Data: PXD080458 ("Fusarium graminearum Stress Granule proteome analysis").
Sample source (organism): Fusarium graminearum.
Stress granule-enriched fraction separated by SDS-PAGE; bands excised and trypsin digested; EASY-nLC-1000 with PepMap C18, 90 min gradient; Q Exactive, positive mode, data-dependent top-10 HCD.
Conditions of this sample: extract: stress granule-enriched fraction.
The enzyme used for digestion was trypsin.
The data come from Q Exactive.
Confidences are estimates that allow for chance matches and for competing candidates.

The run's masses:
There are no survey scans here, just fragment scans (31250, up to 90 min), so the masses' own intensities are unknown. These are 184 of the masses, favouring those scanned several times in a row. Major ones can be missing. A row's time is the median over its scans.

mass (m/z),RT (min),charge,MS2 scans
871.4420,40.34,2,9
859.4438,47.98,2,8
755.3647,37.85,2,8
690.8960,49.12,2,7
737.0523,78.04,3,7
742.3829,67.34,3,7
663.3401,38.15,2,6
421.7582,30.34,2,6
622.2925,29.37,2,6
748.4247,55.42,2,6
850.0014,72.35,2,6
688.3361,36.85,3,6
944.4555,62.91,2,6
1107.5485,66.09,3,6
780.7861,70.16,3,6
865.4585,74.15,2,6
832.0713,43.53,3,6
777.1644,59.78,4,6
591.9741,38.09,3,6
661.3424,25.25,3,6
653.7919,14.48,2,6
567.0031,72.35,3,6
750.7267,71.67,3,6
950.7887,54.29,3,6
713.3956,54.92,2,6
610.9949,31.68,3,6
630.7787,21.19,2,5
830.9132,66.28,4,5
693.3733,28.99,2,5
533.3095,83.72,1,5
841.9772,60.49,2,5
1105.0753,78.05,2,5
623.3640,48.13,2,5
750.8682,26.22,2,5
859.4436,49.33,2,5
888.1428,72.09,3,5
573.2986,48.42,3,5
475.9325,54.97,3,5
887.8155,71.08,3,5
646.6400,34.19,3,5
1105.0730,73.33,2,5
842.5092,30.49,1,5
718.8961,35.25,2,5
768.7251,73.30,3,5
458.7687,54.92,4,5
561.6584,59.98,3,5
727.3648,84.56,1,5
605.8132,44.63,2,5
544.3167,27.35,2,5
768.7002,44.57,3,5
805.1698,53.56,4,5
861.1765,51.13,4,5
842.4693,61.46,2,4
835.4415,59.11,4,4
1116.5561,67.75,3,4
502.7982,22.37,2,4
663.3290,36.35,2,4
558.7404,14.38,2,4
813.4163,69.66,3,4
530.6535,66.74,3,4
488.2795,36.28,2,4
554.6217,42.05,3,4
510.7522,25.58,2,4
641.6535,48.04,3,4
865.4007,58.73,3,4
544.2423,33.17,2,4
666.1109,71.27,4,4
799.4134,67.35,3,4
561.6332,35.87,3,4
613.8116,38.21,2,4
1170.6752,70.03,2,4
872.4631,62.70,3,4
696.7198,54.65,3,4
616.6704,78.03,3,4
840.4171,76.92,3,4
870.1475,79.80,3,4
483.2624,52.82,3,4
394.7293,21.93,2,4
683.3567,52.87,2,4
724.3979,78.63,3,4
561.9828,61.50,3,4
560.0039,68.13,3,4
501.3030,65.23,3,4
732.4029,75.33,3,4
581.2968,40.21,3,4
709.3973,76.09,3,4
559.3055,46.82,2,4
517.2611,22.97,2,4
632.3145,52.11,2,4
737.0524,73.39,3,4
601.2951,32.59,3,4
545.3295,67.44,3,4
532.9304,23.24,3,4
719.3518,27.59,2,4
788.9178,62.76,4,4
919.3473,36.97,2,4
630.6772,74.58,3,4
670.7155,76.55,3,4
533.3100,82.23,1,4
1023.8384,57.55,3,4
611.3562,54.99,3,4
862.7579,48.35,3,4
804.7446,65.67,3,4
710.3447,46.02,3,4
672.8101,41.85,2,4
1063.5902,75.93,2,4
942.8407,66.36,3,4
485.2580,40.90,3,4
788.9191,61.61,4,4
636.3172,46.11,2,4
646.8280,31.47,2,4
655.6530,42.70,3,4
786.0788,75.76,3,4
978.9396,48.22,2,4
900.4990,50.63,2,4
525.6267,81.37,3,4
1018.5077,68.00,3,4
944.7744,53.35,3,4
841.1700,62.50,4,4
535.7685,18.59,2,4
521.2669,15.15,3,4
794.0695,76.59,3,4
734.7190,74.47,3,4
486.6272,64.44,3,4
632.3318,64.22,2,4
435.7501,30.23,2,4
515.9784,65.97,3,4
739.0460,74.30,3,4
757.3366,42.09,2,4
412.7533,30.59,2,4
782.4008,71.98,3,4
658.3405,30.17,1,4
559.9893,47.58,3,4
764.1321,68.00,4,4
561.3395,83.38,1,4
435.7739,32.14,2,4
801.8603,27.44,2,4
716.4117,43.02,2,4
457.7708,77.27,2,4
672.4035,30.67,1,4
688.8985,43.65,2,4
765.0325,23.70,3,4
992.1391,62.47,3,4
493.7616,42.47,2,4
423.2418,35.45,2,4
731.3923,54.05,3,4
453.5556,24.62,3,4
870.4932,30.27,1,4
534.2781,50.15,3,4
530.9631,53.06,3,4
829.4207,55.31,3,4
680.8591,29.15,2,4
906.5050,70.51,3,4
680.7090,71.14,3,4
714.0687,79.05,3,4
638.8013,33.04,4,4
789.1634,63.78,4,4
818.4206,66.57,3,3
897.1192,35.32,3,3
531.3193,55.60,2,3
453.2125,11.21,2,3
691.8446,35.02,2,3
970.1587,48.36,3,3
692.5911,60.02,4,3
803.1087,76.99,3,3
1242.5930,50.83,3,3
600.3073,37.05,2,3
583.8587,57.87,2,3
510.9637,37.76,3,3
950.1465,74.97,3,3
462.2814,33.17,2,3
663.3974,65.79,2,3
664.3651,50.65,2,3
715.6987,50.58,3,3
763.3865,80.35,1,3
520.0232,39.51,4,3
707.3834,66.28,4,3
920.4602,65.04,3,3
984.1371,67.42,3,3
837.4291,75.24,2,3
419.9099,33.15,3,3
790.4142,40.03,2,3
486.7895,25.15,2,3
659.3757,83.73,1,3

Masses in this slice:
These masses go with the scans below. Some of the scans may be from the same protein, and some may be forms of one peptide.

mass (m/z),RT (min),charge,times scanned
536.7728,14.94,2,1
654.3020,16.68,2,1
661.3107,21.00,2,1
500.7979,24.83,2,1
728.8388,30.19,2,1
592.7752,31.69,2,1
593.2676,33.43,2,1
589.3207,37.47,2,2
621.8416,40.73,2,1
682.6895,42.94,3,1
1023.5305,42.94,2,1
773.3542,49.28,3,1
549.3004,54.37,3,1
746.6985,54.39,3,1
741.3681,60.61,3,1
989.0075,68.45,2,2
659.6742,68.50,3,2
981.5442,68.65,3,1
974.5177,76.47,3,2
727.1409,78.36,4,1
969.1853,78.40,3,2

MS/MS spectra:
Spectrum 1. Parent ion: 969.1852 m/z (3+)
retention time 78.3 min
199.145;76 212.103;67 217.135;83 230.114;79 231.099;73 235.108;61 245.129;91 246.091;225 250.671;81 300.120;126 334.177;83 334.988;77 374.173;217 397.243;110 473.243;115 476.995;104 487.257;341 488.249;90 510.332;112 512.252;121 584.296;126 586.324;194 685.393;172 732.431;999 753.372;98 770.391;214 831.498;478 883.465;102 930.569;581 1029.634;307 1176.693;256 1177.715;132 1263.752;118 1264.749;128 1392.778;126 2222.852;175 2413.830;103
Leading candidate: MNQPLSVLTGATAGATESFVVVPFELVK, 90%
Peak assignments: 732.431 [y6]; 831.498 [y7]; 930.569 [y8]; 1029.634 [y9]; 1176.693 [y10]; 1263.752 [y11]; 1392.778 [y12]; 246.091 [b2]; 584.296 [b5]; 770.391 [b7]; 883.465 [b8]; 753.372 [b7-NH3]; 199.145 [internal-VV]; 212.103 [internal-TGA-H2O]; 217.135 [internal-PF-CO]; 230.114 [internal-TGA]; 231.099 [internal-TE]; 235.108 [internal-SF]; 245.129 [internal-PF]; 334.177 [internal-SFV]; 374.173 [internal-PFE]; 397.243 [internal-PLSV]; 473.243 [internal-VPFE]; 487.257 [internal-PFEL]; 510.332 [internal-PLSVL]; 586.324 [internal-PFELV]; 1264.749 [y11 13C]

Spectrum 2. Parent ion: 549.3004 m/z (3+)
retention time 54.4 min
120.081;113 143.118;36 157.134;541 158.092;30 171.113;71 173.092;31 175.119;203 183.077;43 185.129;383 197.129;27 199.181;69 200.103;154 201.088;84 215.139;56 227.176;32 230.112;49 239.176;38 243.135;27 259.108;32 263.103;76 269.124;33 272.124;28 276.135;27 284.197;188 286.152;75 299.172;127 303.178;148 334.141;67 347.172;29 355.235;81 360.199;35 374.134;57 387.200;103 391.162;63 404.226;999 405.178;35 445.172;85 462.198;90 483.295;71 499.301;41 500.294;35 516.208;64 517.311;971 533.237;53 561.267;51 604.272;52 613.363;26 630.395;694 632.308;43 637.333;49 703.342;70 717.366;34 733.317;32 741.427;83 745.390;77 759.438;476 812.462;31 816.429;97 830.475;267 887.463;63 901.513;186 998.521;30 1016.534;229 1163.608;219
Leading candidate: AIVAQFDAAELITQR, 99%
Peak assignments: 175.119 [y1]; 303.178 [y2]; 404.226 [y3]; 517.311 [y4]; 630.395 [y5]; 759.438 [y6]; 830.475 [y7]; 901.513 [y8]; 1016.534 [y9]; 1163.608 [y10]; 185.129 [b2]; 284.197 [b3]; 355.235 [b4]; 483.295 [b5]; 745.390 [b7]; 816.429 [b8]; 887.463 [b9]; 158.092 [y1-NH3]; 286.152 [y2-NH3]; 387.200 [y3-NH3]; 499.301 [y4-H2O]; 613.363 [y5-NH3]; 741.427 [y6-H2O]; 812.462 [y7-H2O]; 998.521 [y9-H2O]; 637.333 [y11-H2O 2+]; 157.134 [a2]; 143.118 [internal-VA-CO]; 171.113 [internal-VA]; 173.092 [internal-AE-CO]; 183.077 [internal-AE-H2O]; 197.129 [internal-IT-H2O]; 199.181 [internal-LI-CO]; 200.103 [internal-AQ]; 201.088 [internal-AE]; 215.139 [internal-IT]; 227.176 [internal-LI]; 230.112 [internal-TQ]; 243.135 [internal-EL]; 263.103 [internal-FD]; 272.124 [internal-AAE]; 276.135 [internal-QF]; 299.172 [internal-VAQ]; 334.141 [internal-FDA]; 347.172 [internal-AQF]; 391.162 [internal-QFD]; 405.178 [internal-FDAA]; 462.198 [internal-AQFD]; 120.081 [imm F]

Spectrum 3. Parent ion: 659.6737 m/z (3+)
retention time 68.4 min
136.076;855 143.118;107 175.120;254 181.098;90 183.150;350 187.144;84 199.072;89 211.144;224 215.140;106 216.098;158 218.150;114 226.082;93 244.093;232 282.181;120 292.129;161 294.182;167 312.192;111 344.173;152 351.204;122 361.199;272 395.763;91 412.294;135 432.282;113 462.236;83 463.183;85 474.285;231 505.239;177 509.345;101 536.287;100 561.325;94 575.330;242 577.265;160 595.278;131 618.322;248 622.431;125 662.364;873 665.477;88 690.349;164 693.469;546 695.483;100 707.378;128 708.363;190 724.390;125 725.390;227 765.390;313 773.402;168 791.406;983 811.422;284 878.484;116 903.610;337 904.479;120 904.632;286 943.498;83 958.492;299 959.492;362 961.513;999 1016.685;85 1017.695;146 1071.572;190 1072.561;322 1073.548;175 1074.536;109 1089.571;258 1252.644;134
Leading candidate: NEGPLTLYQGLESTLWR, 99%
Peak assignments: 175.120 [y1]; 361.199 [y2]; 474.285 [y3]; 575.330 [y4]; 662.364 [y5]; 791.406 [y6]; 961.513 [y8]; 1089.571 [y9]; 1252.644 [y10]; 244.093 [b2]; 725.390 [b7]; 344.173 [y2-NH3]; 773.402 [y6-H2O]; 943.498 [y8-H2O]; 536.287 [y9-H2O 2+]; 226.082 [b2-H2O]; 595.278 [b6-NH3]; 707.378 [b7-H2O]; 708.363 [b7-NH3]; 216.098 [a2]; 183.150 [internal-PL-CO]; 187.144 [internal-LT-CO]; 211.144 [internal-PL]; 215.140 [internal-LT]; 292.129 [internal-YQ]; 294.182 [internal-PLT-H2O]; 312.192 [internal-PLT]; 462.236 [internal-LYQG]; 136.076 [imm Y]

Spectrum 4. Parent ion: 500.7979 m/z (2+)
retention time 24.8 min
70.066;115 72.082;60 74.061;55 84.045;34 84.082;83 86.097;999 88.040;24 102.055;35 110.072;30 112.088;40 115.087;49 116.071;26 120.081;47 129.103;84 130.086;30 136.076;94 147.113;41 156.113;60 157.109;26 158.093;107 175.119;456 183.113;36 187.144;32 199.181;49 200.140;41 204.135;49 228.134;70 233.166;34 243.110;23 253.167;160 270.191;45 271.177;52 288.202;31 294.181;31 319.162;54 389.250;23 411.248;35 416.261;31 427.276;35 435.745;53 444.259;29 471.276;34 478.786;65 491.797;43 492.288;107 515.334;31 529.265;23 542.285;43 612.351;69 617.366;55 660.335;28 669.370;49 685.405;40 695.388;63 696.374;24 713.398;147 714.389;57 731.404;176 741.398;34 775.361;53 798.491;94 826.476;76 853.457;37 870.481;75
Leading candidate: IRNDLTLR, 99%
Peak assignments: 175.119 [y1]; 288.202 [y2]; 389.250 [y3]; 617.366 [y5]; 731.404 [y6]; 444.259 [y7 2+]; 270.191 [b2]; 612.351 [b5]; 713.398 [b6]; 826.476 [b7]; 157.109 [y1-H2O]; 158.093 [y1-NH3]; 271.177 [y2-NH3]; 714.389 [y6-NH3]; 870.481 [y7-NH3]; 435.745 [y7-NH3 2+]; 253.167 [b2-NH3]; 695.388 [b6-H2O]; 696.374 [b6-NH3]; 491.797 [prec-H2O 2+]; 492.288 [prec-NH3 2+]; 74.061 [imm T]; 86.097 [imm L/I]; 88.040 [imm D]; 112.088 [imm R-NH3]

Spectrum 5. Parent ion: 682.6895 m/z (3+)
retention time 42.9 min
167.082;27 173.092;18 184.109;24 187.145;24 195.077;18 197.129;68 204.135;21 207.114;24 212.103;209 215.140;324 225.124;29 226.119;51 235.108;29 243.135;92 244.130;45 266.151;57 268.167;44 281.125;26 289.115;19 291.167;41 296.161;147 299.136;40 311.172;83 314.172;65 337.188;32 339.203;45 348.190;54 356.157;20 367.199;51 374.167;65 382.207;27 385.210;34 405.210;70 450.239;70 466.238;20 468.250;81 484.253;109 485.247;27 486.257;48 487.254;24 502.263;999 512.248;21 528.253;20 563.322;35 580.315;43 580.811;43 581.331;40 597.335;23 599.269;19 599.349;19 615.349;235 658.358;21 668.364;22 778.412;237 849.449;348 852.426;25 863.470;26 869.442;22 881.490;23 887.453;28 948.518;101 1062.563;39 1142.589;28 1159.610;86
Leading candidate: EIAATLSSNPNVAYLPGGSGK, 99%
Peak assignments: 204.135 [y2]; 291.167 [y3]; 348.190 [y4]; 405.210 [y5]; 502.263 [y6]; 615.349 [y7]; 778.412 [y8]; 849.449 [y9]; 948.518 [y10]; 1062.563 [y11]; 1159.610 [y12]; 580.315 [y12 2+]; 243.135 [b2]; 314.172 [b3]; 385.210 [b4]; 486.257 [b5]; 887.453 [b9]; 484.253 [y6-H2O]; 597.335 [y7-H2O]; 1142.589 [y12-NH3]; 225.124 [b2-H2O]; 296.161 [b3-H2O]; 367.199 [b4-H2O]; 468.250 [b5-H2O]; 581.331 [b6-H2O]; 668.364 [b7-H2O]; 869.442 [b9-H2O]; 215.140 [a2]; 173.092 [internal-AT]; 184.109 [internal-NP-CO]; 207.114 [internal-AY-CO]; 212.103 [internal-NP]; 226.119 [internal-AAT-H2O]; 235.108 [internal-AY]; 244.130 [internal-AAT]; 268.167 [internal-LPG]; 281.125 [internal-SNP-H2O]; 289.115 [internal-SSN]; 299.136 [internal-SNP]; 311.172 [internal-PNV]; 356.157 [internal-PGGSG]; 382.207 [internal-PNVA]; 658.358 [internal-PNVAYL]

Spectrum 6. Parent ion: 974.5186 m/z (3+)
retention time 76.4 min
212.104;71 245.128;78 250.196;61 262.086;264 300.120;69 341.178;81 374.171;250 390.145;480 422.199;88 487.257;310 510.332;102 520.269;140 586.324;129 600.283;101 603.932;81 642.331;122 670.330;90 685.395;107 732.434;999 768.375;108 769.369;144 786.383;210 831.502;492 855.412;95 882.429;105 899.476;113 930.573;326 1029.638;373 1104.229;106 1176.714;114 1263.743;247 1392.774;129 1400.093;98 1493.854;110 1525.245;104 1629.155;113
Against scan 1, this peptide measures about 16.00 Da heavier. Shared peaks include scan 1's y6, y7, y8, y9, y10, y11 and y12. Moved by the same mass: scan 1's b2 to 262.086, b5 to 600.283, b7 to 786.383, b8 to 899.476.
Leading candidate: M[Oxidation]NQPLSVLTGATAGATESFVVVPFELVK, 90%
Peak assignments: 732.434 [y6]; 831.502 [y7]; 930.573 [y8]; 1029.638 [y9]; 1176.714 [y10]; 1263.743 [y11]; 1392.774 [y12]; 1493.854 [y13]; 262.086 [b2]; 390.145 [b3]; 600.283 [b5]; 786.383 [b7]; 899.476 [b8]; 768.375 [b7-H2O]; 769.369 [b7-NH3]; 882.429 [b8-NH3]; 245.128 [internal-PF]; 374.171 [internal-PFE]; 487.257 [internal-PFEL]; 510.332 [internal-PLSVL]; 586.324 [internal-PFELV]

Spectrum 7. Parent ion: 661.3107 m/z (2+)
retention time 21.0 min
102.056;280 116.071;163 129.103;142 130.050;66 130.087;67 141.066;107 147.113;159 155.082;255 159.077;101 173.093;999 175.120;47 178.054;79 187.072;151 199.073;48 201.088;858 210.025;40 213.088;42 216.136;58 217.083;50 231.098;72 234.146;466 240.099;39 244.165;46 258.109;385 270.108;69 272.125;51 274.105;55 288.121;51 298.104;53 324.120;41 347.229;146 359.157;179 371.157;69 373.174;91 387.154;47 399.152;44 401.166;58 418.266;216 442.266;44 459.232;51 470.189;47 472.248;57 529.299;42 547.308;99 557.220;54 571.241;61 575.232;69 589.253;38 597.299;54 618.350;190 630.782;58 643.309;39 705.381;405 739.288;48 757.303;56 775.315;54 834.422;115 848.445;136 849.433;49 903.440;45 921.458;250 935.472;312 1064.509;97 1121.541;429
Leading candidate: AEGE[Methyl]SESAEAISK, 85%; AEGESE[Methyl]SAEAISK, 5%
Peak assignments under the best match: 147.113 [y1]; 234.146 [y2]; 347.229 [y3]; 418.266 [y4]; 547.308 [y5]; 618.350 [y6]; 705.381 [y7]; 834.422 [y8]; 921.458 [y9]; 1064.509 [y10]; 1121.541 [y11]; 201.088 [b2]; 258.109 [b3]; 401.166 [b4]; 775.315 [b8]; 129.103 [y1-H2O]; 130.087 [y1-NH3]; 216.136 [y2-H2O]; 529.299 [y5-H2O]; 903.440 [y9-H2O]; 240.099 [b3-H2O]; 470.189 [b5-H2O]; 757.303 [b8-H2O]; 173.093 [a2]; 373.174 [a4]; 141.066 [internal-SA-H2O]; 159.077 [internal-SA]; 187.072 [internal-EG]; 199.073 [internal-SE-H2O]; 213.088 [internal-E[Methyl]S-H2O]; 217.083 [internal-SE]; 231.098 [internal-E[Methyl]S]; 270.108 [internal-GE[Methyl]S-H2O]; 272.125 [internal-AEA]; 288.121 [internal-GE[Methyl]S]; 359.157 [internal-SAEA]; 102.056 [imm E]

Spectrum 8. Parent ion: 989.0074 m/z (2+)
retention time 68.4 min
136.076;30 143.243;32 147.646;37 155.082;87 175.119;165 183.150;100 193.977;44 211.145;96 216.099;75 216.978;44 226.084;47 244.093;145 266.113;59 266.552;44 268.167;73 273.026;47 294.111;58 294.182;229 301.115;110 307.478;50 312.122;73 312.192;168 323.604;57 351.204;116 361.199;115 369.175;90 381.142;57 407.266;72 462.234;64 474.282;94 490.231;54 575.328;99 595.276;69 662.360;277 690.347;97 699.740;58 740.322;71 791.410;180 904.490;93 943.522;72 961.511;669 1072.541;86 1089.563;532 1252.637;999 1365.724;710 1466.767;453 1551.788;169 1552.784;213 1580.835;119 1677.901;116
Same neutral mass as scan 3, in a different charge state and at about the same time. The peaks in common include scan 3's y2, y3, y4, y5, y6, y8, y9 and y10.
Leading candidate: NEGPLTLYQGLESTLWR, 99%
Peak assignments: 175.119 [y1]; 361.199 [y2]; 474.282 [y3]; 575.328 [y4]; 662.360 [y5]; 791.410 [y6]; 904.490 [y7]; 961.511 [y8]; 1089.563 [y9]; 1252.637 [y10]; 1365.724 [y11]; 1466.767 [y12]; 244.093 [b2]; 301.115 [b3]; 1072.541 [y9-NH3]; 226.084 [b2-H2O]; 381.142 [b4-NH3]; 595.276 [b6-NH3]; 216.099 [a2]; 155.082 [internal-GP]; 183.150 [internal-PL-CO]; 211.145 [internal-PL]; 268.167 [internal-GPL]; 294.182 [internal-PLT-H2O]; 312.192 [internal-PLT]; 462.234 [internal-LYQG]; 136.076 [imm Y]

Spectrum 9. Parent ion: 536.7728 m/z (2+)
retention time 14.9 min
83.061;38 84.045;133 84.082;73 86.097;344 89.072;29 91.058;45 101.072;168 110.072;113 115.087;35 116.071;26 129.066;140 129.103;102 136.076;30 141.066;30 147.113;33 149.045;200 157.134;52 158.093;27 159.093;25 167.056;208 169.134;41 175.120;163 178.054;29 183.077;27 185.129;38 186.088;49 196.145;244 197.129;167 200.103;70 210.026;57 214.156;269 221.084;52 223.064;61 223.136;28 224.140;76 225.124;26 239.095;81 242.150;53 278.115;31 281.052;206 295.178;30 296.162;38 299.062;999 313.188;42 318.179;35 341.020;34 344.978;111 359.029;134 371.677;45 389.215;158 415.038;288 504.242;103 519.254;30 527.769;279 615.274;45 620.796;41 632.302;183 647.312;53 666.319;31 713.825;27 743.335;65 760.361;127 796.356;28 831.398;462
Leading candidate: QIAQQDAE[Methyl]R, 90%
Peak assignments: 175.120 [y1]; 318.179 [y2]; 389.215 [y3]; 504.242 [y4]; 632.302 [y5]; 760.361 [y6]; 831.398 [y7]; 242.150 [b2]; 313.188 [b3]; 158.093 [y1-NH3]; 615.274 [y5-NH3]; 743.335 [y6-NH3]; 371.677 [y6-H2O 2+]; 224.140 [b2-H2O]; 225.124 [b2-NH3]; 295.178 [b3-H2O]; 296.162 [b3-NH3]; 666.319 [b6-H2O]; 101.072 [a1]; 214.156 [a2]; 527.769 [prec-H2O 2+]; 84.045 [imm Q-NH3]; 86.097 [imm L/I]

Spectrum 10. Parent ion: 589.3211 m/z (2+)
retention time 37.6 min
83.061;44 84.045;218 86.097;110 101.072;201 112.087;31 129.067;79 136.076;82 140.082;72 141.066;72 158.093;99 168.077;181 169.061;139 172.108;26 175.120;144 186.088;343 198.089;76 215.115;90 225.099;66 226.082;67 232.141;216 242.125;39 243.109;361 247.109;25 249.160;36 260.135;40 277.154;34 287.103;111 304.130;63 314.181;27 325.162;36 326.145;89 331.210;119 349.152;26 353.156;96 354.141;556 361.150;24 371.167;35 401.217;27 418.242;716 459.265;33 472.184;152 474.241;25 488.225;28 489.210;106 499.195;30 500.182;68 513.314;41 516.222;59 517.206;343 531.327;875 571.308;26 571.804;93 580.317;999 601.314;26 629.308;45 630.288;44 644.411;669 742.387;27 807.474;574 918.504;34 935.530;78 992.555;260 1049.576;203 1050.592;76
Leading candidate: QGGQYLLSVGR, 99%
Peak assignments: 175.120 [y1]; 232.141 [y2]; 331.210 [y3]; 418.242 [y4]; 531.327 [y5]; 644.411 [y6]; 807.474 [y7]; 935.530 [y8]; 992.555 [y9]; 1049.576 [y10]; 186.088 [b2]; 243.109 [b3]; 371.167 [b4]; 314.181 [y3-NH3]; 401.217 [y4-NH3]; 513.314 [y5-H2O]; 918.504 [y8-NH3]; 459.265 [y8-H2O 2+]; 168.077 [b2-H2O]; 169.061 [b2-NH3]; 225.099 [b3-H2O]; 226.082 [b3-NH3]; 353.156 [b4-H2O]; 354.141 [b4-NH3]; 516.222 [b5-H2O]; 517.206 [b5-NH3]; 629.308 [b6-H2O]; 630.288 [b6-NH3]; 742.387 [b7-H2O]; 101.072 [a1]; 158.093 [a2]; 215.115 [a3]; 580.317 [prec-H2O 2+]; 249.160 [internal-YL-CO]; 277.154 [internal-YL]; 349.152 [internal-GQY]; 84.045 [imm Q-NH3]; 86.097 [imm L/I]; 112.087 [imm R-NH3]; 136.076 [imm Y]

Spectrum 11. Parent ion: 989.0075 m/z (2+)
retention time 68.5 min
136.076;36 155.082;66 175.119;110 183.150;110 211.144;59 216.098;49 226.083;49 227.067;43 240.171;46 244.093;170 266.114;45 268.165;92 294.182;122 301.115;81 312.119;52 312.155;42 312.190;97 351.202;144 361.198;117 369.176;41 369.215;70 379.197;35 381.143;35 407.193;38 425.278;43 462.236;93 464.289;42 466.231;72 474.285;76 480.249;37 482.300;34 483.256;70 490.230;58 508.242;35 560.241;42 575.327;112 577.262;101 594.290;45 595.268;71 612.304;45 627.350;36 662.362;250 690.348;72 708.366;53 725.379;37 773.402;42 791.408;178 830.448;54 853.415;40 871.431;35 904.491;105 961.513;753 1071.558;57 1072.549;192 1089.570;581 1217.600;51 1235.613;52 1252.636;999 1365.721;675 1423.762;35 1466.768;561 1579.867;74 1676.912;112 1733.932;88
The same precursor as scan 8 and at about the same time. Recurring here: that scan's y5, y6, y7, y8, y9, y10, y11 and y12.
Leading candidate: NEGPLTLYQGLESTLWR, 99%
Peak assignments: 175.119 [y1]; 361.198 [y2]; 474.285 [y3]; 575.327 [y4]; 662.362 [y5]; 791.408 [y6]; 904.491 [y7]; 961.513 [y8]; 1089.570 [y9]; 1252.636 [y10]; 1365.721 [y11]; 1466.768 [y12]; 1579.867 [y13]; 1676.912 [y14]; 1733.932 [y15]; 244.093 [b2]; 301.115 [b3]; 612.304 [b6]; 725.379 [b7]; 773.402 [y6-H2O]; 1071.558 [y9-H2O]; 1072.549 [y9-NH3]; 1235.613 [y10-NH3]; 830.448 [y14-NH3 2+]; 226.083 [b2-H2O]; 227.067 [b2-NH3]; 381.143 [b4-NH3]; 594.290 [b6-H2O]; 595.268 [b6-NH3]; 708.366 [b7-NH3]; 871.431 [b8-NH3]; 216.098 [a2]; 155.082 [internal-GP]; 183.150 [internal-PL-CO]; 211.144 [internal-PL]; 268.165 [internal-GPL]; 369.215 [internal-GPLT]; 425.278 [internal-PLTL]; 462.236 [internal-LYQG]; 136.076 [imm Y]

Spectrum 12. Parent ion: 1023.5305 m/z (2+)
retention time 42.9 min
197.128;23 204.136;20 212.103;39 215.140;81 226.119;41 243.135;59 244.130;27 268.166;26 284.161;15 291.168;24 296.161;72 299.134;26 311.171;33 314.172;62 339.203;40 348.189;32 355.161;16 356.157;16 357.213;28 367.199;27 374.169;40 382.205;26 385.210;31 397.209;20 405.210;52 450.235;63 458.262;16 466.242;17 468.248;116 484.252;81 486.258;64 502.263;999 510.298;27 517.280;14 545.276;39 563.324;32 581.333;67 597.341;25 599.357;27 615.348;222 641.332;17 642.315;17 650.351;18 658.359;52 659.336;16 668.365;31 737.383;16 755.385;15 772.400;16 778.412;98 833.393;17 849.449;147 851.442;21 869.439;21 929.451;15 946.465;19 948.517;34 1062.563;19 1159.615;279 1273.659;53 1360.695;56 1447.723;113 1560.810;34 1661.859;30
Same neutral mass as scan 5, in a different charge state and at about the same time. Recurring here: scan 5's y5, y6, y7, y8, y9, y10, y11 and y12.
Leading candidate: EIAATLSSNPNVAYLPGGSGK, 99%
Peak assignments: 204.136 [y2]; 291.168 [y3]; 348.189 [y4]; 405.210 [y5]; 502.263 [y6]; 615.348 [y7]; 778.412 [y8]; 849.449 [y9]; 948.517 [y10]; 1062.563 [y11]; 1159.615 [y12]; 1273.659 [y13]; 1360.695 [y14]; 1447.723 [y15]; 1560.810 [y16]; 1661.859 [y17]; 243.135 [b2]; 314.172 [b3]; 385.210 [b4]; 486.258 [b5]; 484.252 [y6-H2O]; 597.341 [y7-H2O]; 772.400 [y16-NH3 2+]; 296.161 [b3-H2O]; 367.199 [b4-H2O]; 468.248 [b5-H2O]; 581.333 [b6-H2O]; 668.365 [b7-H2O]; 869.439 [b9-H2O]; 215.140 [a2]; 357.213 [a4]; 458.262 [a5]; 212.103 [internal-NP]; 226.119 [internal-AAT-H2O]; 244.130 [internal-AAT]; 268.166 [internal-LPG]; 299.134 [internal-SNP]; 311.171 [internal-PNV]; 356.157 [internal-PGGSG]; 545.276 [internal-PNVAY]; 658.359 [internal-PNVAYL]

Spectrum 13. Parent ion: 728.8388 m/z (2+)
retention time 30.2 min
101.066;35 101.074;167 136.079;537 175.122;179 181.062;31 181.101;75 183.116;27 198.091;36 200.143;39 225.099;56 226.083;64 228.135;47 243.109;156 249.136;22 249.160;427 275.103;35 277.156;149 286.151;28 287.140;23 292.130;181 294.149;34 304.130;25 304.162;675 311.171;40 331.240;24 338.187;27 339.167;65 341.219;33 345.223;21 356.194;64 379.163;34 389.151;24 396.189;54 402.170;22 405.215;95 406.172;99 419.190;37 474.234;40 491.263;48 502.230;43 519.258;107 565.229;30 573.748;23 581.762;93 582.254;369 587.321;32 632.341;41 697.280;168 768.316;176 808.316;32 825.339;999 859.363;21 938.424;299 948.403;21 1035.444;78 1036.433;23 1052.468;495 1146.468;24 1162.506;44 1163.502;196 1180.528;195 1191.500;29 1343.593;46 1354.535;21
Leading candidate: IYQNLGADYDER, 99%
Peak assignments: 304.162 [y2]; 419.190 [y3]; 582.254 [y4]; 697.280 [y5]; 768.316 [y6]; 825.339 [y7]; 938.424 [y8]; 1052.468 [y9]; 1180.528 [y10]; 1343.593 [y11]; 277.156 [b2]; 405.215 [b3]; 519.258 [b4]; 632.341 [b5]; 286.151 [y2-H2O]; 565.229 [y4-NH3]; 808.316 [y7-NH3]; 1035.444 [y9-NH3]; 1162.506 [y10-H2O]; 1163.502 [y10-NH3]; 581.762 [y10-H2O 2+]; 502.230 [b4-NH3]; 249.160 [a2]; 491.263 [a4]; 228.135 [internal-NL]; 243.109 [internal-QN]; 292.130 [internal-YQ]; 356.194 [internal-QNL]; 406.172 [internal-YQN]

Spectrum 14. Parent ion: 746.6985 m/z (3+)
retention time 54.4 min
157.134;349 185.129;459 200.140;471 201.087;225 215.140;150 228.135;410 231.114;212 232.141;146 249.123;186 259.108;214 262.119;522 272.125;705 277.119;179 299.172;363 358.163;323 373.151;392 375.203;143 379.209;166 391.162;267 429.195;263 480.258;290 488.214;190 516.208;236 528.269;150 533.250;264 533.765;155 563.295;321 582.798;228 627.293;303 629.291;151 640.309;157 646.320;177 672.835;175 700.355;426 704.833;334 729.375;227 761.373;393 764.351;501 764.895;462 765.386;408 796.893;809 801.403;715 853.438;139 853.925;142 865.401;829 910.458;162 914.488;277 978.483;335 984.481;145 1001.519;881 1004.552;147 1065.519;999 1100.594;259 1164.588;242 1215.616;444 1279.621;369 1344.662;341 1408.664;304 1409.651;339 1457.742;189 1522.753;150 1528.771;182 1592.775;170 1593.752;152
Leading candidate: AAEFNIALEDVSITHM[Oxidation]TFGR, 99%
Peak assignments: 232.141 [y2]; 379.209 [y3]; 480.258 [y4]; 627.293 [y5]; 764.351 [y6]; 865.401 [y7]; 978.483 [y8]; 1065.519 [y9]; 1164.588 [y10]; 582.798 [y10 2+]; 1279.621 [y11]; 640.309 [y11 2+]; 1408.664 [y12]; 704.833 [y12 2+]; 761.373 [y13 2+]; 1592.775 [y14]; 796.893 [y14 2+]; 853.438 [y15 2+]; 910.458 [y16 2+]; 272.125 [b3]; 646.320 [b6]; 563.295 [y5-CH4SO]; 700.355 [y6-CH4SO]; 801.403 [y7-CH4SO]; 914.488 [y8-CH4SO]; 1001.519 [y9-CH4SO]; 1100.594 [y10-CH4SO]; 1215.616 [y11-CH4SO]; 1344.662 [y12-CH4SO]; 672.835 [y12-CH4SO 2+]; 1457.742 [y13-CH4SO]; 729.375 [y13-CH4SO 2+]; 1528.771 [y14-CH4SO]; 764.895 [y14-CH4SO 2+]; 516.208 [b5-NH3]; 629.291 [b6-NH3]; 157.134 [internal-IA-CO]; 185.129 [internal-IA]; 200.140 [internal-NI-CO]; 201.087 [internal-AE]; 215.140 [internal-IT]; 228.135 [internal-NI]; 231.114 [internal-TF-H2O]; 249.123 [internal-TF]; 259.108 [internal-EF-H2O]; 262.119 [internal-FN]; 277.119 [internal-EF]; 299.172 [internal-NIA]; 358.163 [internal-LED]; 373.151 [internal-EFN-H2O]; 375.203 [internal-FNI]; 391.162 [internal-EFN]

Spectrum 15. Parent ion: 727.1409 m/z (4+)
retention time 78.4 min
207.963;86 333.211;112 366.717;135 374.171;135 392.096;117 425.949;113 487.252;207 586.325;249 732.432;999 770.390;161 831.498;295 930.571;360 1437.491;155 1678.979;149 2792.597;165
The same neutral mass as scan 1, at another charge and at about the same time. Recurring here: that scan's b7, y6, y7 and y8.
Leading candidate: MNQPLSVLTGATAGATESFVVVPFELVK, 60%
Peak assignments: 732.432 [y6]; 366.717 [y6 2+]; 831.498 [y7]; 930.571 [y8]; 770.390 [b7]; 374.171 [internal-PFE]; 586.325 [internal-PFELV]

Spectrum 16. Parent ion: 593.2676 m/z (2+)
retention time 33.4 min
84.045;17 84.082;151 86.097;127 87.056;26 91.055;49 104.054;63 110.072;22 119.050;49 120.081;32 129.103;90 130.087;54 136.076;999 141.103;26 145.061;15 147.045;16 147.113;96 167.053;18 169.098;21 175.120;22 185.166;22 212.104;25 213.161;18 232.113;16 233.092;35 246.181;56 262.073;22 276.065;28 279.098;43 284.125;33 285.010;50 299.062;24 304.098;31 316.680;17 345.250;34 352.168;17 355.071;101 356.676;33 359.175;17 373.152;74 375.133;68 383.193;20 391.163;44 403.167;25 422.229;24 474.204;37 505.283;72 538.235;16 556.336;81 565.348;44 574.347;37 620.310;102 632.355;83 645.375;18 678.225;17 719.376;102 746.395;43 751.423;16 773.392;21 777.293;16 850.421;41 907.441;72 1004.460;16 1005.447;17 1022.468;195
Leading candidate: YN[Deamidated]GMVDC[Carbamidomethyl]VVK, 99%
Peak assignments: 147.113 [y1]; 246.181 [y2]; 345.250 [y3]; 505.283 [y4]; 620.310 [y5]; 719.376 [y6]; 850.421 [y7]; 907.441 [y8]; 1022.468 [y9]; 279.098 [b2]; 129.103 [y1-H2O]; 130.087 [y1-NH3]; 1004.460 [y9-H2O]; 1005.447 [y9-NH3]; 262.073 [b2-NH3]; 276.065 [internal-DC[Carbamidomethyl]]; 304.098 [internal-N[Deamidated]GM]; 359.175 [internal-C[Carbamidomethyl]VV]; 375.133 [internal-VDC[Carbamidomethyl]]; 403.167 [internal-N[Deamidated]GMV]; 474.204 [internal-VDC[Carbamidomethyl]V]; 84.082 [imm K-NH3]; 104.054 [imm M]; 136.076 [imm Y]

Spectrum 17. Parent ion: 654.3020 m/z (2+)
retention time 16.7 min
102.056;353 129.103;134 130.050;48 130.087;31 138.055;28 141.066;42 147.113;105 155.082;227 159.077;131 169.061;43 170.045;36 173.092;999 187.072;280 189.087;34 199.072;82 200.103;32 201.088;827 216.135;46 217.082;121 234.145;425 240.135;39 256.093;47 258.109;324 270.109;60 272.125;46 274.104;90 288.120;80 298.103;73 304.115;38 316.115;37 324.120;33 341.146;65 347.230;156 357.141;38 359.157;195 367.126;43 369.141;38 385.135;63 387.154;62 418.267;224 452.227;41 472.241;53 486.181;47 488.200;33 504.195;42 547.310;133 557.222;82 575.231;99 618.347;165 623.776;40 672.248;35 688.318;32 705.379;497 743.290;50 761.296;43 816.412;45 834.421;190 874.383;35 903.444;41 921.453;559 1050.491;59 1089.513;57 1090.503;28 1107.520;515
Against scan 7, the neutral mass is about 14.02 Da lighter. Shared peaks include scan 7's y2, y3, y4, y5, y6, y7, y8 and y9. Shifted by that mass: that scan's b4 to 387.154, b8 to 761.296, y10 to 1050.491, y11 to 1107.520.
Leading candidate: AEGESESAEAISK, 99%
Peak assignments: 147.113 [y1]; 234.145 [y2]; 347.230 [y3]; 418.267 [y4]; 547.310 [y5]; 618.347 [y6]; 705.379 [y7]; 834.421 [y8]; 921.453 [y9]; 1050.491 [y10]; 1107.520 [y11]; 201.088 [b2]; 258.109 [b3]; 387.154 [b4]; 761.296 [b8]; 129.103 [y1-H2O]; 130.087 [y1-NH3]; 216.135 [y2-H2O]; 816.412 [y8-H2O]; 903.444 [y9-H2O]; 452.227 [y9-H2O 2+]; 1089.513 [y11-H2O]; 369.141 [b4-H2O]; 672.248 [b7-H2O]; 743.290 [b8-H2O]; 173.092 [a2]; 359.157 [a4]; 141.066 [internal-SA-H2O]; 159.077 [internal-SA]; 169.061 [internal-EG-H2O]; 187.072 [internal-EG]; 189.087 [internal-ES-CO]; 199.072 [internal-ES-H2O]; 217.082 [internal-ES]; 256.093 [internal-GES-H2O]; 270.109 [internal-ESA-H2O]; 272.125 [internal-AEA]; 274.104 [internal-GES]; 288.120 [internal-ESA]; 298.103 [internal-EGE-H2O]; 304.115 [internal-SES]; 316.115 [internal-EGE]; 102.056 [imm E]

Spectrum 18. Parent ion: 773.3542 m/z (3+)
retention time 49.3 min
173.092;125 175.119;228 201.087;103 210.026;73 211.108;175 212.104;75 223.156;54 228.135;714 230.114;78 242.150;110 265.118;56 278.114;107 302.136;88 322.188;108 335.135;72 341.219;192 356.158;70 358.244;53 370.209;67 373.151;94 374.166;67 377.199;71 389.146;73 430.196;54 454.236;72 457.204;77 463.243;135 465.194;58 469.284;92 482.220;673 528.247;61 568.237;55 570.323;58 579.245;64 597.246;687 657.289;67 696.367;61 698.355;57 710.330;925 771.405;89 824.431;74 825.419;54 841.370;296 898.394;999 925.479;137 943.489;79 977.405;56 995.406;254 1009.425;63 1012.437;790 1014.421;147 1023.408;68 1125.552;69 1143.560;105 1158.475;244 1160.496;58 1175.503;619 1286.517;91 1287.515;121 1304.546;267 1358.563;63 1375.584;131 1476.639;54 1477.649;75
Leading candidate: VQLQTGSGATAEYNGMLDC[Carbamidomethyl]FR, 99%
Peak assignments: 175.119 [y1]; 322.188 [y2]; 482.220 [y3]; 597.246 [y4]; 710.330 [y5]; 841.370 [y6]; 898.394 [y7]; 1012.437 [y8]; 1175.503 [y9]; 1304.546 [y10]; 1375.584 [y11]; 1476.639 [y12]; 228.135 [b2]; 341.219 [b3]; 469.284 [b4]; 570.323 [b5]; 771.405 [b8]; 943.489 [b10]; 1143.560 [b12]; 465.194 [y3-NH3]; 995.406 [y8-NH3]; 1158.475 [y9-NH3]; 1287.515 [y10-NH3]; 1358.563 [y11-NH3]; 211.108 [b2-NH3]; 696.367 [b7-H2O]; 824.431 [b9-H2O]; 825.419 [b9-NH3]; 925.479 [b10-H2O]; 1125.552 [b12-H2O]; 173.092 [internal-AT]; 201.087 [internal-AE]; 212.104 [internal-QT-H2O]; 230.114 [internal-QT]; 242.150 [internal-QL]; 278.114 [internal-YN]; 302.136 [internal-TAE]; 335.135 [internal-YNG]; 370.209 [internal-QLQ]; 374.166 [internal-QTGS]; 1477.649 [y12 13C]

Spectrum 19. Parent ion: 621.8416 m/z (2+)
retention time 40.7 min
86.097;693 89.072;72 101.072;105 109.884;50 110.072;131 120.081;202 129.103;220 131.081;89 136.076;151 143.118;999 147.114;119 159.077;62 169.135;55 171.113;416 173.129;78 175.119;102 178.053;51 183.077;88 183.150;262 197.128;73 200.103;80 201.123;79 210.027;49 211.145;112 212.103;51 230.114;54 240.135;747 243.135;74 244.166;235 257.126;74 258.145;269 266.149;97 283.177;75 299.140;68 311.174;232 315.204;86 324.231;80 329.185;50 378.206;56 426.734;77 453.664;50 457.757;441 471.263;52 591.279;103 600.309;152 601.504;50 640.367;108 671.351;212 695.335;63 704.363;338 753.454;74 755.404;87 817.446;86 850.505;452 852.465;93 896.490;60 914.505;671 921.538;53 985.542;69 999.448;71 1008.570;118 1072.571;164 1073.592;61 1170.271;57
Leading candidate: GISAPILM[Oxidation]EAPK, 99%
Peak assignments: 147.114 [y1]; 244.166 [y2]; 315.204 [y3]; 591.279 [y5]; 704.363 [y6]; 817.446 [y7]; 914.505 [y8]; 457.757 [y8 2+]; 985.542 [y9]; 1072.571 [y10]; 171.113 [b2]; 258.145 [b3]; 329.185 [b4]; 129.103 [y1-H2O]; 640.367 [y6-CH4SO]; 753.454 [y7-CH4SO]; 850.505 [y8-CH4SO]; 896.490 [y8-H2O]; 921.538 [y9-CH4SO]; 1008.570 [y10-CH4SO]; 240.135 [b3-H2O]; 311.174 [b4-H2O]; 143.118 [a2]; 131.081 [internal-SA-CO]; 159.077 [internal-SA]; 173.129 [internal-IS-CO]; 183.150 [internal-PI-CO]; 201.123 [internal-IS]; 211.145 [internal-PI]; 324.231 [internal-PIL]; 471.263 [internal-PILM[Oxidation]]; 600.309 [internal-PILM[Oxidation]E]; 86.097 [imm L/I]

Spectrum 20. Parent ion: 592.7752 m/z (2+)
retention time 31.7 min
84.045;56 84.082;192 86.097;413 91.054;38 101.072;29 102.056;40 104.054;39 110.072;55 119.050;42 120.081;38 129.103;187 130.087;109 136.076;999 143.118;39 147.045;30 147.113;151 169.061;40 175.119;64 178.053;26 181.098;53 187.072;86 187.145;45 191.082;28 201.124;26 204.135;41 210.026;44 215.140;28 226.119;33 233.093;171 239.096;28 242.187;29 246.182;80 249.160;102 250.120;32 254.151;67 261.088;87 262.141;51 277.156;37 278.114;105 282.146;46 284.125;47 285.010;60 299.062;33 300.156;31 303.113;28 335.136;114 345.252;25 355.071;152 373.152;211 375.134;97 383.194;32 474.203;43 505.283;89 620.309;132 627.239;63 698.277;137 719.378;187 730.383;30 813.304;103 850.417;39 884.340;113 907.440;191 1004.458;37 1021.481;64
Against scan 16, the neutral mass is about 0.98 Da lighter. Shared peaks include scan 16's y1, y2, y3, y4, y5, y6, y7 and y8. Shifted by that mass: that scan's b2 to 278.114, y9 to 1021.481.
Leading candidate: YNGMVDC[Carbamidomethyl]VVK, 99%
Peak assignments: 147.113 [y1]; 246.182 [y2]; 345.252 [y3]; 505.283 [y4]; 620.309 [y5]; 719.378 [y6]; 850.417 [y7]; 907.440 [y8]; 1021.481 [y9]; 278.114 [b2]; 335.136 [b3]; 129.103 [y1-H2O]; 130.087 [y1-NH3]; 1004.458 [y9-NH3]; 261.088 [b2-NH3]; 250.120 [a2]; 303.113 [internal-NGM]; 375.134 [internal-VDC[Carbamidomethyl]]; 474.203 [internal-VDC[Carbamidomethyl]V]; 84.082 [imm K-NH3]; 104.054 [imm M]; 136.076 [imm Y]

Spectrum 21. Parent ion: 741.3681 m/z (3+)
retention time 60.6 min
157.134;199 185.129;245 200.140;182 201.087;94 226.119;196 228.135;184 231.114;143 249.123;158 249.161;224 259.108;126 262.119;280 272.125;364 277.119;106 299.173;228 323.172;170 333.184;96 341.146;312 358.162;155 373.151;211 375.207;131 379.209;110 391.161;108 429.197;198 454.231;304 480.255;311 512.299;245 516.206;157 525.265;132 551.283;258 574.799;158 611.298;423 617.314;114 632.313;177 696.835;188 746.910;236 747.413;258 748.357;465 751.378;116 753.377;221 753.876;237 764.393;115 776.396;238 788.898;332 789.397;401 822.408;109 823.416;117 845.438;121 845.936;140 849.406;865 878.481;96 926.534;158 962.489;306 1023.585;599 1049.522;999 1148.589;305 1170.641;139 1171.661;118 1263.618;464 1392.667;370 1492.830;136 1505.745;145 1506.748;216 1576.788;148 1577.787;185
Relative to scan 14, the neutral mass is about 15.99 Da lighter. Recurring here: scan 14's b3, y3 and y4. Moved by the same mass: that scan's y5 to 611.298, y6 to 748.357, y7 to 849.406, y8 to 962.489, y9 to 1049.522.
Leading candidate: AAEFNIALEDVSITHMTFGR, 99%
Peak assignments: 379.209 [y3]; 480.255 [y4]; 611.298 [y5]; 748.357 [y6]; 849.406 [y7]; 962.489 [y8]; 1049.522 [y9]; 525.265 [y9 2+]; 1148.589 [y10]; 574.799 [y10 2+]; 1263.618 [y11]; 632.313 [y11 2+]; 1392.667 [y12]; 696.835 [y12 2+]; 1505.745 [y13]; 753.377 [y13 2+]; 1576.788 [y14]; 788.898 [y14 2+]; 845.438 [y15 2+]; 272.125 [b3]; 516.206 [b5-NH3]; 157.134 [internal-IA-CO]; 185.129 [internal-IA]; 200.140 [internal-NI-CO]; 201.087 [internal-AE]; 228.135 [internal-NI]; 231.114 [internal-TF-H2O]; 249.123 [internal-TF]; 259.108 [internal-EF-H2O]; 262.119 [internal-FN]; 277.119 [internal-EF]; 299.173 [internal-NIA]; 358.162 [internal-LED]; 373.151 [internal-EFN-H2O]; 391.161 [internal-EFN]; 429.197 [internal-ALED]; 753.876 [y13 2+ 13C]; 789.397 [y14 2+ 13C]; 845.936 [y15 2+ 13C]; 1506.748 [y13 13C]; 1577.787 [y14 13C]

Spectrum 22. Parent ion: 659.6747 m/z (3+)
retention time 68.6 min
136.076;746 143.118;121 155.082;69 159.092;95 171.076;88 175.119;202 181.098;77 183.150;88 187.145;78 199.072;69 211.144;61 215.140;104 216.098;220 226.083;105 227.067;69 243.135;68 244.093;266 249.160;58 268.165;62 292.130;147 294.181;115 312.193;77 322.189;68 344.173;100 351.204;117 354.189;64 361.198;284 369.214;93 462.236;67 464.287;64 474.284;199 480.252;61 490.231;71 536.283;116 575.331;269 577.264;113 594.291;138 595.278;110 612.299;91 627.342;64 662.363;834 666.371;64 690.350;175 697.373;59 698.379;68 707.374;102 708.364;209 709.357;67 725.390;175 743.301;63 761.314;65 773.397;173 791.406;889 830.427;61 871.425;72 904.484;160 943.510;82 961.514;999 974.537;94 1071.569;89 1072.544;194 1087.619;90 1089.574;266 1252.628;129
Same neutral mass as scan 11, in a different charge state and at about the same time. The peaks in common include scan 11's y3, y4, y5, y6, y7, y8, y9 and y10.
Leading candidate: NEGPLTLYQGLESTLWR, 99%
Peak assignments: 175.119 [y1]; 361.198 [y2]; 474.284 [y3]; 575.331 [y4]; 662.363 [y5]; 791.406 [y6]; 904.484 [y7]; 961.514 [y8]; 1089.574 [y9]; 1252.628 [y10]; 244.093 [b2]; 612.299 [b6]; 725.390 [b7]; 344.173 [y2-NH3]; 773.397 [y6-H2O]; 943.510 [y8-H2O]; 1071.569 [y9-H2O]; 1072.544 [y9-NH3]; 536.283 [y9-H2O 2+]; 226.083 [b2-H2O]; 227.067 [b2-NH3]; 594.291 [b6-H2O]; 595.278 [b6-NH3]; 707.374 [b7-H2O]; 708.364 [b7-NH3]; 871.425 [b8-NH3]; 216.098 [a2]; 155.082 [internal-GP]; 183.150 [internal-PL-CO]; 187.145 [internal-LT-CO]; 211.144 [internal-PL]; 215.140 [internal-LT]; 243.135 [internal-LE]; 268.165 [internal-GPL]; 292.130 [internal-YQ]; 294.181 [internal-PLT-H2O]; 312.193 [internal-PLT]; 369.214 [internal-GPLT]; 462.236 [internal-LYQG]; 136.076 [imm Y]; 159.092 [imm W]

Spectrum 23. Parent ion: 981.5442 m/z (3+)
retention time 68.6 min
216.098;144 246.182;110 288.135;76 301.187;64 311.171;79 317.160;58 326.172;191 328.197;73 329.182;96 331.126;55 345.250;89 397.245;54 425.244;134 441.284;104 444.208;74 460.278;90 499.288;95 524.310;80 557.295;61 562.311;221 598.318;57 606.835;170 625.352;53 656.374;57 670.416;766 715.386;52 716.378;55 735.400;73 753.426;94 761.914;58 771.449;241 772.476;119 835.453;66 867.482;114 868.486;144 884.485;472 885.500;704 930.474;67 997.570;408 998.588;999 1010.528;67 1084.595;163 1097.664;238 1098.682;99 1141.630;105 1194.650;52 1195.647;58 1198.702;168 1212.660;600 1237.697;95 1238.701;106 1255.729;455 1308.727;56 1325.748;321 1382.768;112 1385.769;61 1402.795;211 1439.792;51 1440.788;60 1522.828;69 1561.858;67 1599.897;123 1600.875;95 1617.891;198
Leading candidate: KAQITNDLISGAIGGTFGTVLNTPLDVVK, 99%
Peak assignments: 246.182 [y2]; 345.250 [y3]; 460.278 [y4]; 670.416 [y6]; 885.500 [y8]; 998.588 [y9]; 1097.664 [y10]; 1198.702 [y11]; 1255.729 [y12]; 1402.795 [y13]; 1617.891 [y16]; 328.197 [b3]; 441.284 [b4]; 656.374 [b6]; 884.485 [b8]; 997.570 [b9]; 499.288 [b9 2+]; 1084.595 [b10]; 1141.630 [b11]; 1212.660 [b12]; 606.835 [b12 2+]; 1325.748 [b13]; 1382.768 [b14]; 1439.792 [b15]; 868.486 [y8-NH3]; 1238.701 [y12-NH3]; 1385.769 [y13-NH3]; 1600.875 [y16-NH3]; 311.171 [b3-NH3]; 562.311 [b11-H2O 2+]; 1194.650 [b12-H2O]; 1195.647 [b12-NH3]; 598.318 [b12-NH3 2+]; 1308.727 [b13-NH3]; 1522.828 [b16-H2O]; 761.914 [b16-H2O 2+]; 835.453 [b17-H2O 2+]; 216.098 [internal-TN]; 326.172 [internal-PLD]; 329.182 [internal-ITN]; 331.126 [internal-TND]; 444.208 [internal-ITND]; 524.310 [internal-PLDVV]; 1440.788 [b15 13C]

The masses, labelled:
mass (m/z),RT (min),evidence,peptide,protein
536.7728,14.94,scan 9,QIAQQDAE[Methyl]R,Prohibitin (A0A2H3FK45)
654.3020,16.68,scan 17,AEGESESAEAISK,Prohibitin (A0A2H3FK45)
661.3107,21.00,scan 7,AEGE[Methyl]SESAEAISK (site uncertain),Prohibitin (A0A2H3FK45)
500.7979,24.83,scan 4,IRNDLTLR,Prohibitin (A0A2H3FK45)
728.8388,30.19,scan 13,IYQNLGADYDER,Prohibitin (A0A2H3FK45)
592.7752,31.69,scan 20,YNGMVDC[Carbamidomethyl]VVK,Uncharacterized protein (A0A2H3G8R5)
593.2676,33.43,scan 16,YN[Deamidated]GMVDC[Carbamidomethyl]VVK,Uncharacterized protein (A0A2H3G8R5)
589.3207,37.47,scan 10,QGGQYLLSVGR,Prohibitin (A0A2H3FK45)
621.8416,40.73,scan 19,GISAPILM[Oxidation]EAPK,Uncharacterized protein (A0A2H3G8R5)
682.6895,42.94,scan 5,EIAATLSSNPNVAYLPGGSGK,Prohibitin (A0A2H3FK45)
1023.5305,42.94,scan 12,EIAATLSSNPNVAYLPGGSGK,Prohibitin (A0A2H3FK45)
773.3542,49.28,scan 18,VQLQTGSGATAEYNGMLDC[Carbamidomethyl]FR,Uncharacterized protein (A0A2H3G8R5)
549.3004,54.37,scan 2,AIVAQFDAAELITQR,Prohibitin (A0A2H3FK45)
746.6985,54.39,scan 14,AAEFNIALEDVSITHM[Oxidation]TFGR,Prohibitin (A0A2H3FK45)
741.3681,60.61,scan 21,AAEFNIALEDVSITHMTFGR,Prohibitin (A0A2H3FK45)
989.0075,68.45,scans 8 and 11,NEGPLTLYQGLESTLWR,Uncharacterized protein (A0A2H3G8R5)
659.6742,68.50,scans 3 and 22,NEGPLTLYQGLESTLWR,Uncharacterized protein (A0A2H3G8R5)
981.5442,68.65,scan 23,KAQITNDLISGAIGGTFGTVLNTPLDVVK,Uncharacterized protein (A0A2H3G8R5)
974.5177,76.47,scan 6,M[Oxidation]NQPLSVLTGATAGATESFVVVPFELVK,Uncharacterized protein (A0A2H3G8R5)
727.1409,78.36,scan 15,MNQPLSVLTGATAGATESFVVVPFELVK (uncertain),"Uncharacterized protein (A0A2H3G8R5), if the peptide is right"
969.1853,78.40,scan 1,MNQPLSVLTGATAGATESFVVVPFELVK,Uncharacterized protein (A0A2H3G8R5)

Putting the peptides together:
- Scans 1, 3, 6, 8, 11, 16, 18, 19, 20, 22 and 23: 6 peptides of Uncharacterized protein (FUG_LOCUS648, A0A2H3G8R5, Gibberella zeae). These scans cover residues 37-57, 71-82, 106-133, 145-154, 158-174 and 200-228 of its 305 residues. Scan 15 may belong here too.
- Scans 2, 4, 5, 7, 9, 10, 12, 13, 14, 17 and 21: 8 peptides of Prohibitin (FUG_LOCUS34979, A0A2H3FK45, Gibberella zeae). These scans cover residues 108-119, 131-145, 152-179, 189-197, 216-228 and 248-279 of its 280 residues.